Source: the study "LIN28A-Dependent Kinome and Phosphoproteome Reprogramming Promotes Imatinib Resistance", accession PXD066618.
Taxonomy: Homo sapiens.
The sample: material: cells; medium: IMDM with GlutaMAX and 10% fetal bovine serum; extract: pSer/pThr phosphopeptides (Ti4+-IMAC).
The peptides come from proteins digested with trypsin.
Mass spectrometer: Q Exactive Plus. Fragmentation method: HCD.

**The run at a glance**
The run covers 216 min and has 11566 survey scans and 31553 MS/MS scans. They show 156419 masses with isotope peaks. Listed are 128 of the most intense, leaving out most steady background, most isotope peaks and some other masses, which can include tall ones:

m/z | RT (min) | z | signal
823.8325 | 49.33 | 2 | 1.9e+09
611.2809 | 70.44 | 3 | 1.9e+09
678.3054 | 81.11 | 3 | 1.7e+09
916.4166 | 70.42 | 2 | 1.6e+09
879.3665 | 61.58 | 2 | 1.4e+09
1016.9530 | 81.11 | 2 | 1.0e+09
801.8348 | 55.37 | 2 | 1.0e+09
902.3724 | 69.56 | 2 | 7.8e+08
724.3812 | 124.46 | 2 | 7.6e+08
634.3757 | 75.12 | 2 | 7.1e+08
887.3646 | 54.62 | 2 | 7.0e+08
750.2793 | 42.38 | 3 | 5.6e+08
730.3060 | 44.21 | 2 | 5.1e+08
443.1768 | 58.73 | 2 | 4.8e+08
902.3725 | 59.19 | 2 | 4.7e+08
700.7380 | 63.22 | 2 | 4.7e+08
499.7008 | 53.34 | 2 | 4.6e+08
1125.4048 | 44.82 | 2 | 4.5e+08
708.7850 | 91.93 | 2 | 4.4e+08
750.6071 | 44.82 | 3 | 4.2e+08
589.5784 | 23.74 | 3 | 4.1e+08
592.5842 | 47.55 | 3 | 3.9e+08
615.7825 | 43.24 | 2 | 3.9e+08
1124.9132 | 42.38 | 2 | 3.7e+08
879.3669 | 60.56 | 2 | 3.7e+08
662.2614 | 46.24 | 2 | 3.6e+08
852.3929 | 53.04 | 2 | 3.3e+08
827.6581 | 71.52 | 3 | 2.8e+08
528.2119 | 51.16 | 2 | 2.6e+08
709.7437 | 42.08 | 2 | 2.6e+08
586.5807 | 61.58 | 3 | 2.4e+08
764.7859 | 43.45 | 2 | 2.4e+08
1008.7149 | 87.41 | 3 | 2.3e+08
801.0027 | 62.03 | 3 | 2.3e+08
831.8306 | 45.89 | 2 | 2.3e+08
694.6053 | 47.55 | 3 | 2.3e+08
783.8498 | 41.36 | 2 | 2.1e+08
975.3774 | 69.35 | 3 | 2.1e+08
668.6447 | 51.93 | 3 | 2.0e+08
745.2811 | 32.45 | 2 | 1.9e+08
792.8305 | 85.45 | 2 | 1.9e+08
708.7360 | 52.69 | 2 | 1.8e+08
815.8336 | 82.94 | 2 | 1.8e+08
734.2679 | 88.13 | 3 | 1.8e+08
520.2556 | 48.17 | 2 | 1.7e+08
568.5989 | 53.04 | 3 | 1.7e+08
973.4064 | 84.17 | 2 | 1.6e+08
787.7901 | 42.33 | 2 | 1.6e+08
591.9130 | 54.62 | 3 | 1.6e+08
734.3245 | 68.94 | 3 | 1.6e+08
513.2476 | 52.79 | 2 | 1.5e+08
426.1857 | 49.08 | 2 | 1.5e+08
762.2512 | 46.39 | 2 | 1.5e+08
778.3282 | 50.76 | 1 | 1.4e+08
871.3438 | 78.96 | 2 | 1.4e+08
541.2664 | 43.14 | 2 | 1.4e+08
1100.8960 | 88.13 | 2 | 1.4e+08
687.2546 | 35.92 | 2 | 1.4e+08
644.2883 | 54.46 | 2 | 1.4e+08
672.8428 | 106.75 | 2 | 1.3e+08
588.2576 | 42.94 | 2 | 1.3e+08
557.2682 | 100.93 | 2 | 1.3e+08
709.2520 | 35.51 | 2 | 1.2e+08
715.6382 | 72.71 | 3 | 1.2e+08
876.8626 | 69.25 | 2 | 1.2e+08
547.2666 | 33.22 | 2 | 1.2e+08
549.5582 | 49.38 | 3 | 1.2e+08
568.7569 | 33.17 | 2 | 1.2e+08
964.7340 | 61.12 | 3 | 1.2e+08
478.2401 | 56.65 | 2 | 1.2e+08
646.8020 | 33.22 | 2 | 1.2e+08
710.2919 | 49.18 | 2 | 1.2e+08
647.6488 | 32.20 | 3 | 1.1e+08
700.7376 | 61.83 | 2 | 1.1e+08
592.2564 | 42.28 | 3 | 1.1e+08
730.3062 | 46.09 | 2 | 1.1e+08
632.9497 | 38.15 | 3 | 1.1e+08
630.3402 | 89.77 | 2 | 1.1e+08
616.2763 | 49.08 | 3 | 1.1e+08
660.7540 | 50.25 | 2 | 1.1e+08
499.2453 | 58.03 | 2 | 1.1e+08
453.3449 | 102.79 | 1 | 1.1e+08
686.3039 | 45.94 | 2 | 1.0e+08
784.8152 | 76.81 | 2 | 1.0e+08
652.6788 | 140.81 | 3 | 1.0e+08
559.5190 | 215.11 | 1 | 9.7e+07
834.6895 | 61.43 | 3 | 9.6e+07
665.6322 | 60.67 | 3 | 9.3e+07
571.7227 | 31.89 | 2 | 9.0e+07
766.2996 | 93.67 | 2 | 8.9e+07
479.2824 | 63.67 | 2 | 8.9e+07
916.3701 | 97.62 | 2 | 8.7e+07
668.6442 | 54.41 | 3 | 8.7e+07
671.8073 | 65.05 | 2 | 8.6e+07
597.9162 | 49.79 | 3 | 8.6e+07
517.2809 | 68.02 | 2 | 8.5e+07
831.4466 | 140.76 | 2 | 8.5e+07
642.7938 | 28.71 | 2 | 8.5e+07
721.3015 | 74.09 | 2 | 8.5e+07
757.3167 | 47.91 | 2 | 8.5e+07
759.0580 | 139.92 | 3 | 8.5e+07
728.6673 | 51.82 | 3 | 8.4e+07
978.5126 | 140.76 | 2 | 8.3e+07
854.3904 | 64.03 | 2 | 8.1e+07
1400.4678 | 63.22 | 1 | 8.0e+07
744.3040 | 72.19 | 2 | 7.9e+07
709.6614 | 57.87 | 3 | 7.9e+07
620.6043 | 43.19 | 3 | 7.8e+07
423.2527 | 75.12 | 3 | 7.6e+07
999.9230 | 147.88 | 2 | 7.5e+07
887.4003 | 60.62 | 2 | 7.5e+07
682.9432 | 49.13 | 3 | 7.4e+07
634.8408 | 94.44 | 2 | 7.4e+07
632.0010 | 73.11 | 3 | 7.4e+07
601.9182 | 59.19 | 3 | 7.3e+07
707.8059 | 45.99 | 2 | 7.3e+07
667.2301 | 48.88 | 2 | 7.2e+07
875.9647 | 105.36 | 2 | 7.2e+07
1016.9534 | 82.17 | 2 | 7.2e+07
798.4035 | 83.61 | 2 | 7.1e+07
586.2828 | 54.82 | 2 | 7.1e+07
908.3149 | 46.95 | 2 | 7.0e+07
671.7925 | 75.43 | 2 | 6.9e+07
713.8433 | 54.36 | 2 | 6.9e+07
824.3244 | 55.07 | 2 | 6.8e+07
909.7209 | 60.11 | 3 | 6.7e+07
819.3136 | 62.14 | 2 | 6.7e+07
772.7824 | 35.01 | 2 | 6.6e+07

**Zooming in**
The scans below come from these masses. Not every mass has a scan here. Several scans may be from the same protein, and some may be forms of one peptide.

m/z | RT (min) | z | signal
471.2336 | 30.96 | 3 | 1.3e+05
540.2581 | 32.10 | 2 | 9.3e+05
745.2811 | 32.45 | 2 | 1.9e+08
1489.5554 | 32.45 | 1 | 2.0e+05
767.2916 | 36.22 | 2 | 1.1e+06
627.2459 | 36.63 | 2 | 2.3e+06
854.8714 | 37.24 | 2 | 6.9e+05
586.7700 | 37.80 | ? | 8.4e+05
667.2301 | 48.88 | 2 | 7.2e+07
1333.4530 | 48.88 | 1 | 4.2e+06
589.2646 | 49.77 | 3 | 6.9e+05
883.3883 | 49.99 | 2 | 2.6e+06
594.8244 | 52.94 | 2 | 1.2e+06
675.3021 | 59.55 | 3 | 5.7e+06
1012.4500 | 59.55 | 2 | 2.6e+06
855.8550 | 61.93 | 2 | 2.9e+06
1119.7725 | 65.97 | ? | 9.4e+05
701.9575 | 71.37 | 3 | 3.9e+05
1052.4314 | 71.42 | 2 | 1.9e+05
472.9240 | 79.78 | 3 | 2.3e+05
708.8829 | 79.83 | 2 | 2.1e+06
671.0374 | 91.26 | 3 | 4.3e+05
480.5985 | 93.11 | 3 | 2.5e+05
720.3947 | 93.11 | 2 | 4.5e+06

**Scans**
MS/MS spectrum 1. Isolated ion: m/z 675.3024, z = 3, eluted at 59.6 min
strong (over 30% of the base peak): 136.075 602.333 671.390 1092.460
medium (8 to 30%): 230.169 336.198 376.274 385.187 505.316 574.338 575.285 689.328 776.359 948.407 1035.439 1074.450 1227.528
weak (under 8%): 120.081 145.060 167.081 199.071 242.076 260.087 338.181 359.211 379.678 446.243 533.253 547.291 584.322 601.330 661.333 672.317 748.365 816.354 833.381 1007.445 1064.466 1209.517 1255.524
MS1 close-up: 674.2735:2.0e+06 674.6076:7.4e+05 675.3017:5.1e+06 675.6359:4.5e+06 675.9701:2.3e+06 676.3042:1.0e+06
ID: [TMT6plex]-ESENSGDSGYPS[Phospho]EK[TMT6plex] (confidence 0.99)
Assignments:
ion	m/z
imm Y	136.075
internal SG	145.060
tag ion	230.169
internal SGD-H2O	242.076
internal SGD	260.087
y4-H3PO4^2	336.198
b1	359.211
y1	376.274
y4^2	385.187
b2	446.243
y2	505.316
a3	547.291
y3-H3PO4	574.338
b3	575.285
a4	661.333
y4-H3PO4	671.390
y3	672.317
b4	689.328
a5	748.365
b5	776.359
b6-NH3	816.354
b6	833.381
b7	948.407
a8	1007.445
b8	1035.439
a9	1064.466
b9-H2O	1074.450
b9	1092.460
a10	1227.528
b10	1255.524

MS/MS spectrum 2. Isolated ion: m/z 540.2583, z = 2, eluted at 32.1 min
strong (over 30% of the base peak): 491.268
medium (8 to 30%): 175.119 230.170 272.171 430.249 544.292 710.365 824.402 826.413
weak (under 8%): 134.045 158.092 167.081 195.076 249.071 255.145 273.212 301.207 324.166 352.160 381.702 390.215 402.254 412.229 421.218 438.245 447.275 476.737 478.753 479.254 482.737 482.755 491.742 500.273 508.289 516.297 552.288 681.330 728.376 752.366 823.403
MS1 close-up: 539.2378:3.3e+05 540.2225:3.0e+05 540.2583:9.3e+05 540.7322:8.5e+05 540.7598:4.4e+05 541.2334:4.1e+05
ID: [TMT6plex]-AENPS[Phospho]PR (confidence 0.99)
Assignments:
ion	m/z
y1-NH3	158.092
y1	175.119
tag ion	230.170
y2-NH3	255.145
y2	272.171
a1	273.212
b1	301.207
a2	402.254
b2	430.249
y4-H3PO4	438.245
precursor-H3PO4^2	491.268
a3	516.297
b3	544.292
y5-H3PO4	552.288
y6-H3PO4	681.330
b5-H3PO4	710.365

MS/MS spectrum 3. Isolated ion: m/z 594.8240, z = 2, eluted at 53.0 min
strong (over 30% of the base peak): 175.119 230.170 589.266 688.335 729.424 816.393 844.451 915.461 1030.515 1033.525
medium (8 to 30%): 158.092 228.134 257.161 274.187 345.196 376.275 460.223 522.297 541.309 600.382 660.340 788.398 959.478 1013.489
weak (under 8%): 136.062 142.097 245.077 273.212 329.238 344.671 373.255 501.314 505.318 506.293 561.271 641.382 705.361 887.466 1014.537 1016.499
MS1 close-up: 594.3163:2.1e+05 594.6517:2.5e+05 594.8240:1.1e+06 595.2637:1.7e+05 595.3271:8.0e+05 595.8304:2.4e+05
ID: [TMT6plex]-DDEVQVVR (confidence 0.99)
Assignments:
ion	m/z
y1-NH3	158.092
y1	175.119
internal VQ	228.134
tag ion	230.170
internal DE	245.077
y2-NH3	257.161
y2	274.187
b1	345.196
y3	373.255
b2	460.223
y4	501.314
a3	561.271
b3	589.266
y5	600.382
a4	660.340
b4	688.335
y6	729.424
a5	788.398
b5	816.393
y7	844.451
a6	887.466
b6	915.461
b7	1014.537

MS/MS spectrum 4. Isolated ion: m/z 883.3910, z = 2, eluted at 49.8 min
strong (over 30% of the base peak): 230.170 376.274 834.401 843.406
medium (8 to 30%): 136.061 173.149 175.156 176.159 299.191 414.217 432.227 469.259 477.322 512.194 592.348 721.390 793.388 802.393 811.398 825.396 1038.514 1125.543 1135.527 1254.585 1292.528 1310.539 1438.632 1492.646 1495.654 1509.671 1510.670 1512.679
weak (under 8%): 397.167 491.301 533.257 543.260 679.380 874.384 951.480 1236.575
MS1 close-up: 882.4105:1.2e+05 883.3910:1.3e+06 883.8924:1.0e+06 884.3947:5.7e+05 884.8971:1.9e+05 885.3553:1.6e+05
ID: [TMT6plex]-S[Phospho]DESSTEETDK[TMT6plex] (confidence 0.99)
Assignments:
ion	m/z
tag ion	230.170
y1	376.274
b1	397.167
b2-H3PO4	414.217
y2	491.301
b2	512.194
b3-H3PO4	543.260
y3	592.348
y4	721.390
precursor-H3PO4^2	834.401
precursor-H2O^2	874.384
y6	951.480
y7	1038.514
y8	1125.543
y9-H2O	1236.575
y9	1254.585
b10-H3PO4	1292.528

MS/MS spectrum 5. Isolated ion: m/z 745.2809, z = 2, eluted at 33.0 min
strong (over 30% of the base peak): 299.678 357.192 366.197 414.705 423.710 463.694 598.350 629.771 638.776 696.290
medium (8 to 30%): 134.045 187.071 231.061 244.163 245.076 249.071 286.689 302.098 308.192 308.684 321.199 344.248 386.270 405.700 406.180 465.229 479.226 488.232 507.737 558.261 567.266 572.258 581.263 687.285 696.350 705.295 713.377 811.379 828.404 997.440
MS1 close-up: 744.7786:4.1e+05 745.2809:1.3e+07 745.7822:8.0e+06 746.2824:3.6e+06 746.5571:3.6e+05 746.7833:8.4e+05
ID: [TMT6plex]-RET[Phospho]DDEGEDD (confidence 0.99)
Assignments:
ion	m/z
y1	134.045
internal EG	187.071
y2-H2O	231.061
internal DE	245.076
y2	249.071
internal DEG	302.098
b1	386.270
b5-H3PO4^2	414.705
b5^2	463.694
b6-H3PO4^2	479.226
b7-H3PO4^2	507.737
b8-H3PO4^2	572.258
b3-H3PO4	598.350
b9-H3PO4^2	629.771
precursor-H3PO4^2	696.290
b4-H3PO4	713.377
b5-H3PO4	828.404

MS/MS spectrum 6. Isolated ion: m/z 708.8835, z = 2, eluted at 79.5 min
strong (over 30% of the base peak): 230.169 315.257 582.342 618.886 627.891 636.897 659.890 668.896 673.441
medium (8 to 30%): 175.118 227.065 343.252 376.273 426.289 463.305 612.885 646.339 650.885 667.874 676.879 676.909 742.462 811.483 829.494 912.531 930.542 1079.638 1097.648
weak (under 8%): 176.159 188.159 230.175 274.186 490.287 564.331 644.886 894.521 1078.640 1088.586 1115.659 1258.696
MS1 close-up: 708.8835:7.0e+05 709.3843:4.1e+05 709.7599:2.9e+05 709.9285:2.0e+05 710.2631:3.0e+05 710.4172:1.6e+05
ID: [TMT6plex]-IM[Oxidation]SS[Phospho]PLSK[TMT6plex] (confidence 0.90); alternatively [TMT6plex]-IM[Oxidation]S[Phospho]SPLSK[TMT6plex] (confidence 0.10)
Positional isomers that this scan does not fully resolve.
Assignments, assuming the first:
ion	m/z
tag ion	230.169
a1	315.257
b1	343.252
y1	376.273
b2-CH4SO	426.289
y2	463.305
b2	490.287
b4-H3PO4	646.339
precursor-H3PO4^2	659.890
y4	673.441
precursor-CH4SO^2	676.879
y5-H3PO4	742.462
y6-H3PO4	829.494

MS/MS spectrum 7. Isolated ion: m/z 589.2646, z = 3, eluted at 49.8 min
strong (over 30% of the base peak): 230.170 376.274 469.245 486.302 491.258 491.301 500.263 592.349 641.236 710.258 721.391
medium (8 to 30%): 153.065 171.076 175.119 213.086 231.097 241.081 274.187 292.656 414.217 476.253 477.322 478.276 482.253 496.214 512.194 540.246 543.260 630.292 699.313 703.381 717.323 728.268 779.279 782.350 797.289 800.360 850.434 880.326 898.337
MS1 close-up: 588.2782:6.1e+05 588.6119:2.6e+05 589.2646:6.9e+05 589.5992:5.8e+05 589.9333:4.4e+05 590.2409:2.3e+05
Same neutral mass as scan 4, at another charge and at about the same time. Recurring here: that scan's b2, y1, y2, y3 and y4.
ID: [TMT6plex]-S[Phospho]DESSTEETDK[TMT6plex] (confidence 0.99)
Assignments:
ion	m/z
internal TE-H2O	213.086
tag ion	230.170
internal TE	231.097
y1	376.274
b2-H3PO4	414.217
y2	491.301
b2	512.194
b3-H3PO4	543.260
y3	592.349
b4-H3PO4	630.292
b3	641.236
y4-H2O	703.381
b4-H2O	710.258
b5-H3PO4	717.323
y4	721.391
b4	728.268
b5-H2O	797.289
y5	850.434
b6-H2O	898.337

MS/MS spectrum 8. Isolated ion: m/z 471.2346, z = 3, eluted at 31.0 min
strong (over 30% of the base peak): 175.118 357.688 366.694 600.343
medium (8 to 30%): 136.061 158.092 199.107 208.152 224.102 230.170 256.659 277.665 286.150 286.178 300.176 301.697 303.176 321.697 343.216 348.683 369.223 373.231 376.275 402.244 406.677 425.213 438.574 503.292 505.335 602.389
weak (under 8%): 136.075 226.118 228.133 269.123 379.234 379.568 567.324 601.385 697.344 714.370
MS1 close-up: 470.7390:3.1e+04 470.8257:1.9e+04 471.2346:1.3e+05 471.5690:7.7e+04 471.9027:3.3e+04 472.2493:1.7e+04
ID: [TMT6plex]-RGS[Phospho]SDPTVQR (confidence 0.80); alternatively [TMT6plex]-RGSS[Phospho]DPTVQR (confidence 0.15)
Positional isomers that this scan does not fully resolve.
Assignments, assuming the first:
ion	m/z
y1-NH3	158.092
y1	175.118
internal PT	199.107
internal VQ	228.133
tag ion	230.170
b3-H3PO4^2	256.659
y2-NH3	286.150
b4-H3PO4^2	300.176
y2	303.176
b5-H3PO4^2	357.688
y3	402.244
b5^2	406.677
precursor-H3PO4^3	438.574
y4	503.292
y5	600.343
b5-H3PO4	714.370

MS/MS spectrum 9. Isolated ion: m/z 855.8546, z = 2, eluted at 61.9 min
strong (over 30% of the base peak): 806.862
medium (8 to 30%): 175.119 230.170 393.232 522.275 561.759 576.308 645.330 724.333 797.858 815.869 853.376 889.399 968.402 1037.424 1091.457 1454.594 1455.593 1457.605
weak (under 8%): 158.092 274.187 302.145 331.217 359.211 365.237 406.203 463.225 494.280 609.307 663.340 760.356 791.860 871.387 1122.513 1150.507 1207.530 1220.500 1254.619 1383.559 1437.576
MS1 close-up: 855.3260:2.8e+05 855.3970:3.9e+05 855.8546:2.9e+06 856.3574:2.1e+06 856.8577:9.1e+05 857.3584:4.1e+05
ID: [TMT6plex]-YESDEDS[Phospho]LGSSGR (confidence 0.99)
Assignments:
ion	m/z
y1-NH3	158.092
y1	175.119
tag ion	230.170
y3-NH3	302.145
a1	365.237
b1	393.232
y4	406.203
y5	463.225
a2	494.280
b2	522.275
y6	576.308
b3	609.307
y7-H3PO4	645.330
b4	724.333
y8-H3PO4	760.356
precursor-H3PO4^2	806.862
b5	853.376
y9-H3PO4	889.399
b6	968.402
b7-H3PO4	1037.424
y11-H3PO4	1091.457
b8-H3PO4	1150.507
b9-H3PO4	1207.530
y12-H3PO4	1220.500

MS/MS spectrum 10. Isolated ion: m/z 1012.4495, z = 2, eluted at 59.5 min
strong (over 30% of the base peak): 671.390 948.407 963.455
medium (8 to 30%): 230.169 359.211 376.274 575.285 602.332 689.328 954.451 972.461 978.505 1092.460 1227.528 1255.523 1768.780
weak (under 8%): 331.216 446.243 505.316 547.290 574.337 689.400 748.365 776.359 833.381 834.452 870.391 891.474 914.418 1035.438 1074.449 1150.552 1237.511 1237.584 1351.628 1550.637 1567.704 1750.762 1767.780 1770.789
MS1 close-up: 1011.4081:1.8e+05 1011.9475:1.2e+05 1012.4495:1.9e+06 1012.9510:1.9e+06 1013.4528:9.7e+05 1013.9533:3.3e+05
Same neutral mass as scan 1, at another charge and at about the same time. Recurring here: scan 1's b5, b6, b7, b8, b9, b10, y1 and y2.
ID: [TMT6plex]-ESENSGDSGYPS[Phospho]EK[TMT6plex] (confidence 0.99)
Assignments:
ion	m/z
tag ion	230.169
a1	331.216
b1	359.211
y1	376.274
b2	446.243
y2	505.316
a3	547.290
y3-H3PO4	574.337
b3	575.285
y4-H3PO4	671.390
b4	689.328
a5	748.365
b5	776.359
b6	833.381
y5-H3PO4	834.452
y6-H3PO4	891.474
y5-H2O	914.418
b7	948.407
precursor-H3PO4^2	963.455
y7-H3PO4	978.505
b8	1035.438
b9-H2O	1074.449
b9	1092.460
y9-H3PO4	1150.552
a10	1227.528
b10-H2O	1237.511
y10-H3PO4	1237.584
b10	1255.523
y11-H3PO4	1351.628
b13-H3PO4	1550.637
y13-H3PO4	1567.704

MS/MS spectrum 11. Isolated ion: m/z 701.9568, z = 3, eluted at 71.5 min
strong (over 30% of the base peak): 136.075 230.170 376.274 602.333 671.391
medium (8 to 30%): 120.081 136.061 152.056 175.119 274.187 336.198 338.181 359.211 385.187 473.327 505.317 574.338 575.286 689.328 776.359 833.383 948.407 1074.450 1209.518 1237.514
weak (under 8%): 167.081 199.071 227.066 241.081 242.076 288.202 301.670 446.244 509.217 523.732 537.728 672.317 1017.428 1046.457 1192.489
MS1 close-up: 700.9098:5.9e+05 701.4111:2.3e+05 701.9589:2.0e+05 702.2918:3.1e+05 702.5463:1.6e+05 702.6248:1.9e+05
Relative to scan 1, the neutral mass is about 79.96 Da heavier. Shared peaks include that scan's b4, b5, b6, b7, y1, y2, y3 and y4^2.
ID: [TMT6plex]-ESENSGDS[Phospho]GYPS[Phospho]EK[TMT6plex] (confidence 0.99)
Assignments:
ion	m/z
imm Y	136.075
tag ion	230.170
y4-H3PO4^2	336.198
b1	359.211
y1	376.274
y4^2	385.187
b2	446.244
y2	505.317
y3-H3PO4	574.338
b3	575.286
y4-H3PO4	671.391
y3	672.317
b4	689.328
b5	776.359
b6	833.383
b7	948.407
b8-H3PO4	1017.428
b9-H3PO4	1074.450
b10-H3PO4	1237.514

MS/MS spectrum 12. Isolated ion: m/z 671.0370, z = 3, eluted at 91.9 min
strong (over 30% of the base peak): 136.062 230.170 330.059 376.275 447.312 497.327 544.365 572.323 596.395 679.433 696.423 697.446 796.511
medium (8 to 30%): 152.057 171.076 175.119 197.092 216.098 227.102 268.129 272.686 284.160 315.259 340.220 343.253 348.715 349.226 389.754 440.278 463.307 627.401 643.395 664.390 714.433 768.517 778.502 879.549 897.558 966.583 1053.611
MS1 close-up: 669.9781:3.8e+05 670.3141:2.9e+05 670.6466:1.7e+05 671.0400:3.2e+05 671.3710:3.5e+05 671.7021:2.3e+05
ID: [TMT6plex]-PGLVTVTSSQST[Phospho]PAK[TMT6plex] (confidence 0.80); alternatively [TMT6plex]-PGLVTVTSSQS[Phospho]TPAK[TMT6plex] (confidence 0.15)
Positional isomers that this scan does not fully resolve.
Assignments, assuming the first:
ion	m/z
internal SQ	216.098
tag ion	230.170
y3^2	272.686
y1	376.275
y2	447.312
b3	497.327
y3	544.365
b4	596.395
y4-H3PO4	627.401
b5-H2O	679.433
b5	697.446
y5-H3PO4	714.433
a6	768.517
b6-H2O	778.502
b6	796.511
b7-H2O	879.549
b7	897.558
b8-H2O	966.583
b9-H2O	1053.611

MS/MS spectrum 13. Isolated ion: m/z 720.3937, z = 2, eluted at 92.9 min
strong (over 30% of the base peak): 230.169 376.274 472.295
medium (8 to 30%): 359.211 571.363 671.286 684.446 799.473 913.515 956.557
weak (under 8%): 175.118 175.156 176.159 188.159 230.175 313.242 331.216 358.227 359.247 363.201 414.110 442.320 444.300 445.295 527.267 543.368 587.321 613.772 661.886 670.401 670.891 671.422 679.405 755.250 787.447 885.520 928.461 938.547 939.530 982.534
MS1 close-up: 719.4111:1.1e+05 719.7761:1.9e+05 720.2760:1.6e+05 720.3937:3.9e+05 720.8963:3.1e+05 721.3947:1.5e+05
ID: [TMT6plex]-ELVLDNC[Trioxidation]K[TMT6plex] (confidence 0.90)
Assignments:
ion	m/z
tag ion	230.169
a1	331.216
b1	359.211
y1-NH3	359.247
y1	376.274
a2	444.300
b2	472.295
y2	527.267
a3	543.368
b3	571.363
b4	684.446
b5	799.473
a6	885.520
b6	913.515

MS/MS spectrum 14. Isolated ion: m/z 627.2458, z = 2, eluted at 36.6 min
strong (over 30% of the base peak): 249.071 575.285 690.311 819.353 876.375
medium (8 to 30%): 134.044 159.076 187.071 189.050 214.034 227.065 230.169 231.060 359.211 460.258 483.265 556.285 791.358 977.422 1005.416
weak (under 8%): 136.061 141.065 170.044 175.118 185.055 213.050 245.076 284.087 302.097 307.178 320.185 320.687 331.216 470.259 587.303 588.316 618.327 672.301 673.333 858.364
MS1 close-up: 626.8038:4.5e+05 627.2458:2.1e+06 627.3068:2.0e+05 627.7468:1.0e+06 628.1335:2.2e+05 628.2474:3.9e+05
ID: [TMT6plex]-ETDDEGEDD (confidence 0.99)
Assignments:
ion	m/z
y1	134.044
internal EG-CO	159.076
internal EG	187.071
internal DE-H2O	227.065
tag ion	230.169
y2-H2O	231.060
internal DE	245.076
y2	249.071
internal DEG-H2O	284.087
internal DEG	302.097
a1	331.216
b1	359.211
b2	460.258
b3	575.285
b4-H2O	672.301
b4	690.311
a5	791.358
b5	819.353
b6-H2O	858.364
b6	876.375
a7	977.422
b7	1005.416

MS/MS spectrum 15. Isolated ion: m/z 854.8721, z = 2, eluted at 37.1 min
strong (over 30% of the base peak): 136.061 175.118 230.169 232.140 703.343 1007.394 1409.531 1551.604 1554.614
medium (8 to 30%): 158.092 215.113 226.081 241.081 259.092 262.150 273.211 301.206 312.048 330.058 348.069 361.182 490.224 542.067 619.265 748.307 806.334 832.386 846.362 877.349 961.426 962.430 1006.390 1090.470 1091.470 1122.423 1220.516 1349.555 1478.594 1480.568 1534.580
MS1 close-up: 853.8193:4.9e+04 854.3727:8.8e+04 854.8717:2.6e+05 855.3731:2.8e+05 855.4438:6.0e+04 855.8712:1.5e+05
ID: [TMT6plex]-AGTEDEEEEEEGR (confidence 0.99)
Assignments:
ion	m/z
y1-NH3	158.092
y1	175.118
y2-NH3	215.113
tag ion	230.169
y2	232.140
a1	273.211
b1	301.206
y3	361.182
y4	490.224
y5	619.265
b5	703.343
y6	748.307
b6	832.386
precursor-NH3^2	846.362
y7	877.349
b7	961.426
y8	1006.390
b8	1090.470
b8+i	1091.470

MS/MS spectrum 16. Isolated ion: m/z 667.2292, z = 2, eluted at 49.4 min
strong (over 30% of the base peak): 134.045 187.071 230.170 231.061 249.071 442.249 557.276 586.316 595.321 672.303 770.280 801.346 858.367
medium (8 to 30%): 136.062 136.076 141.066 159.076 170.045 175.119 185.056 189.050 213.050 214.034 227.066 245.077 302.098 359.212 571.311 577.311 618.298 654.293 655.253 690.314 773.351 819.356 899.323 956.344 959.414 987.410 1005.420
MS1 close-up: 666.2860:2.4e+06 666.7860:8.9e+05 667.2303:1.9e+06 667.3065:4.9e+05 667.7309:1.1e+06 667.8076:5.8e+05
Relative to scan 14, the neutral mass is about 79.97 Da heavier. Shared peaks include scan 14's b1, y1 and y2. Shifted by that mass: that scan's b3 to 655.253, b4 to 770.280, b5 to 899.323, b6 to 956.344.
ID: [TMT6plex]-ET[Phospho]DDEGEDD (confidence 0.99)
Assignments:
ion	m/z
y1	134.045
internal EG-CO	159.076
internal EG	187.071
internal DE-H2O	227.066
tag ion	230.170
y2-H2O	231.061
internal DE	245.077
y2	249.071
internal DEG	302.098
b1	359.212
b2-H3PO4	442.249
b3-H3PO4	557.276
b3	655.253
b4-H3PO4	672.303
b4	770.280
b5-H3PO4	801.346
b6-H3PO4	858.367
b5	899.323
b6	956.344
b7-H3PO4	987.410

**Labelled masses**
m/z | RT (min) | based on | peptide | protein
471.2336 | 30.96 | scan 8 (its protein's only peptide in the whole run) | [TMT6plex]-RGS[Phospho]SDPTVQR (site uncertain) | CLEC16A (rests on one peptide)
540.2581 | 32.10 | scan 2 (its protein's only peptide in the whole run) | [TMT6plex]-AENPS[Phospho]PR | DTL (rests on one peptide)
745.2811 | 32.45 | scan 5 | [TMT6plex]-RET[Phospho]DDEGEDD | ANP32B
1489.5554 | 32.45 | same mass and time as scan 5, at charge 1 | [TMT6plex]-RET[Phospho]DDEGEDD | ANP32B
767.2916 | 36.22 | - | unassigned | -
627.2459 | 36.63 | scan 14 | [TMT6plex]-ETDDEGEDD | ANP32B
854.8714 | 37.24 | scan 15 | [TMT6plex]-AGTEDEEEEEEGR | PSMG1
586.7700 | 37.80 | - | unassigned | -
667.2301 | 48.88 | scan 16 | [TMT6plex]-ET[Phospho]DDEGEDD | ANP32B
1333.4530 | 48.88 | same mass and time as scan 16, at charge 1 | [TMT6plex]-ET[Phospho]DDEGEDD | ANP32B
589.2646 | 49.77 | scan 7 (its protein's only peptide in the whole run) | [TMT6plex]-S[Phospho]DESSTEETDK[TMT6plex] | THOC2 (rests on one peptide)
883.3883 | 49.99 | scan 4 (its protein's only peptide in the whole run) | [TMT6plex]-S[Phospho]DESSTEETDK[TMT6plex] | THOC2 (rests on one peptide)
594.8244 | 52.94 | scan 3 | [TMT6plex]-DDEVQVVR | RPL26L1 (or a close relative)
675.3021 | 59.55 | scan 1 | [TMT6plex]-ESENSGDSGYPS[Phospho]EK[TMT6plex] | EEF2K
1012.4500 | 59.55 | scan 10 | [TMT6plex]-ESENSGDSGYPS[Phospho]EK[TMT6plex] | EEF2K
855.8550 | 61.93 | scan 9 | [TMT6plex]-YESDEDS[Phospho]LGSSGR | EEF2K
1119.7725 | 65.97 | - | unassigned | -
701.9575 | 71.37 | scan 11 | [TMT6plex]-ESENSGDS[Phospho]GYPS[Phospho]EK[TMT6plex] | EEF2K
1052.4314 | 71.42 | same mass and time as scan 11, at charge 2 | [TMT6plex]-ESENSGDS[Phospho]GYPS[Phospho]EK[TMT6plex] | EEF2K
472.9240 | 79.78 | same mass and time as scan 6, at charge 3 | [TMT6plex]-IM[Oxidation]SS[Phospho]PLSK[TMT6plex] (site uncertain) | RPL26L1 (or a close relative)
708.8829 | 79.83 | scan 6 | [TMT6plex]-IM[Oxidation]SS[Phospho]PLSK[TMT6plex] (site uncertain) | RPL26L1 (or a close relative)
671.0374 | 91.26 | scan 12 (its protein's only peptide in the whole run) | [TMT6plex]-PGLVTVTSSQST[Phospho]PAK[TMT6plex] (site uncertain) | DTL (rests on one peptide)
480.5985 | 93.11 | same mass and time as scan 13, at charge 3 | [TMT6plex]-ELVLDNC[Trioxidation]K[TMT6plex] | ANP32B
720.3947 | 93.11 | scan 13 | [TMT6plex]-ELVLDNC[Trioxidation]K[TMT6plex] | ANP32B

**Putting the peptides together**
- Scans 1, 9, 10 and 11: 2 peptides of Eukaryotic elongation factor 2 kinase (EEF2K, O00418). These scans cover residues 434-447 and 468-480 of its 725 residues.
- Scans 2 and 12: 2 peptides of Denticleless protein homolog (DTL, Q9NZJ0). These scans cover residues 418-432 and 672-678 of its 730 residues.
- Scans 3 and 6: 2 peptides of Ribosomal protein uL24-like (RPL26L1, Q9UNX3). These scans cover residues 29-36 and 52-59 of its 145 residues. Each could also come from a close relative.
- Scans 5, 13, 14 and 16: 3 peptides of Acidic leucine-rich nuclear phosphoprotein 32 family member B (ANP32B, Q92688). These scans cover residues 21-28 and 242-251 of its 251 residues.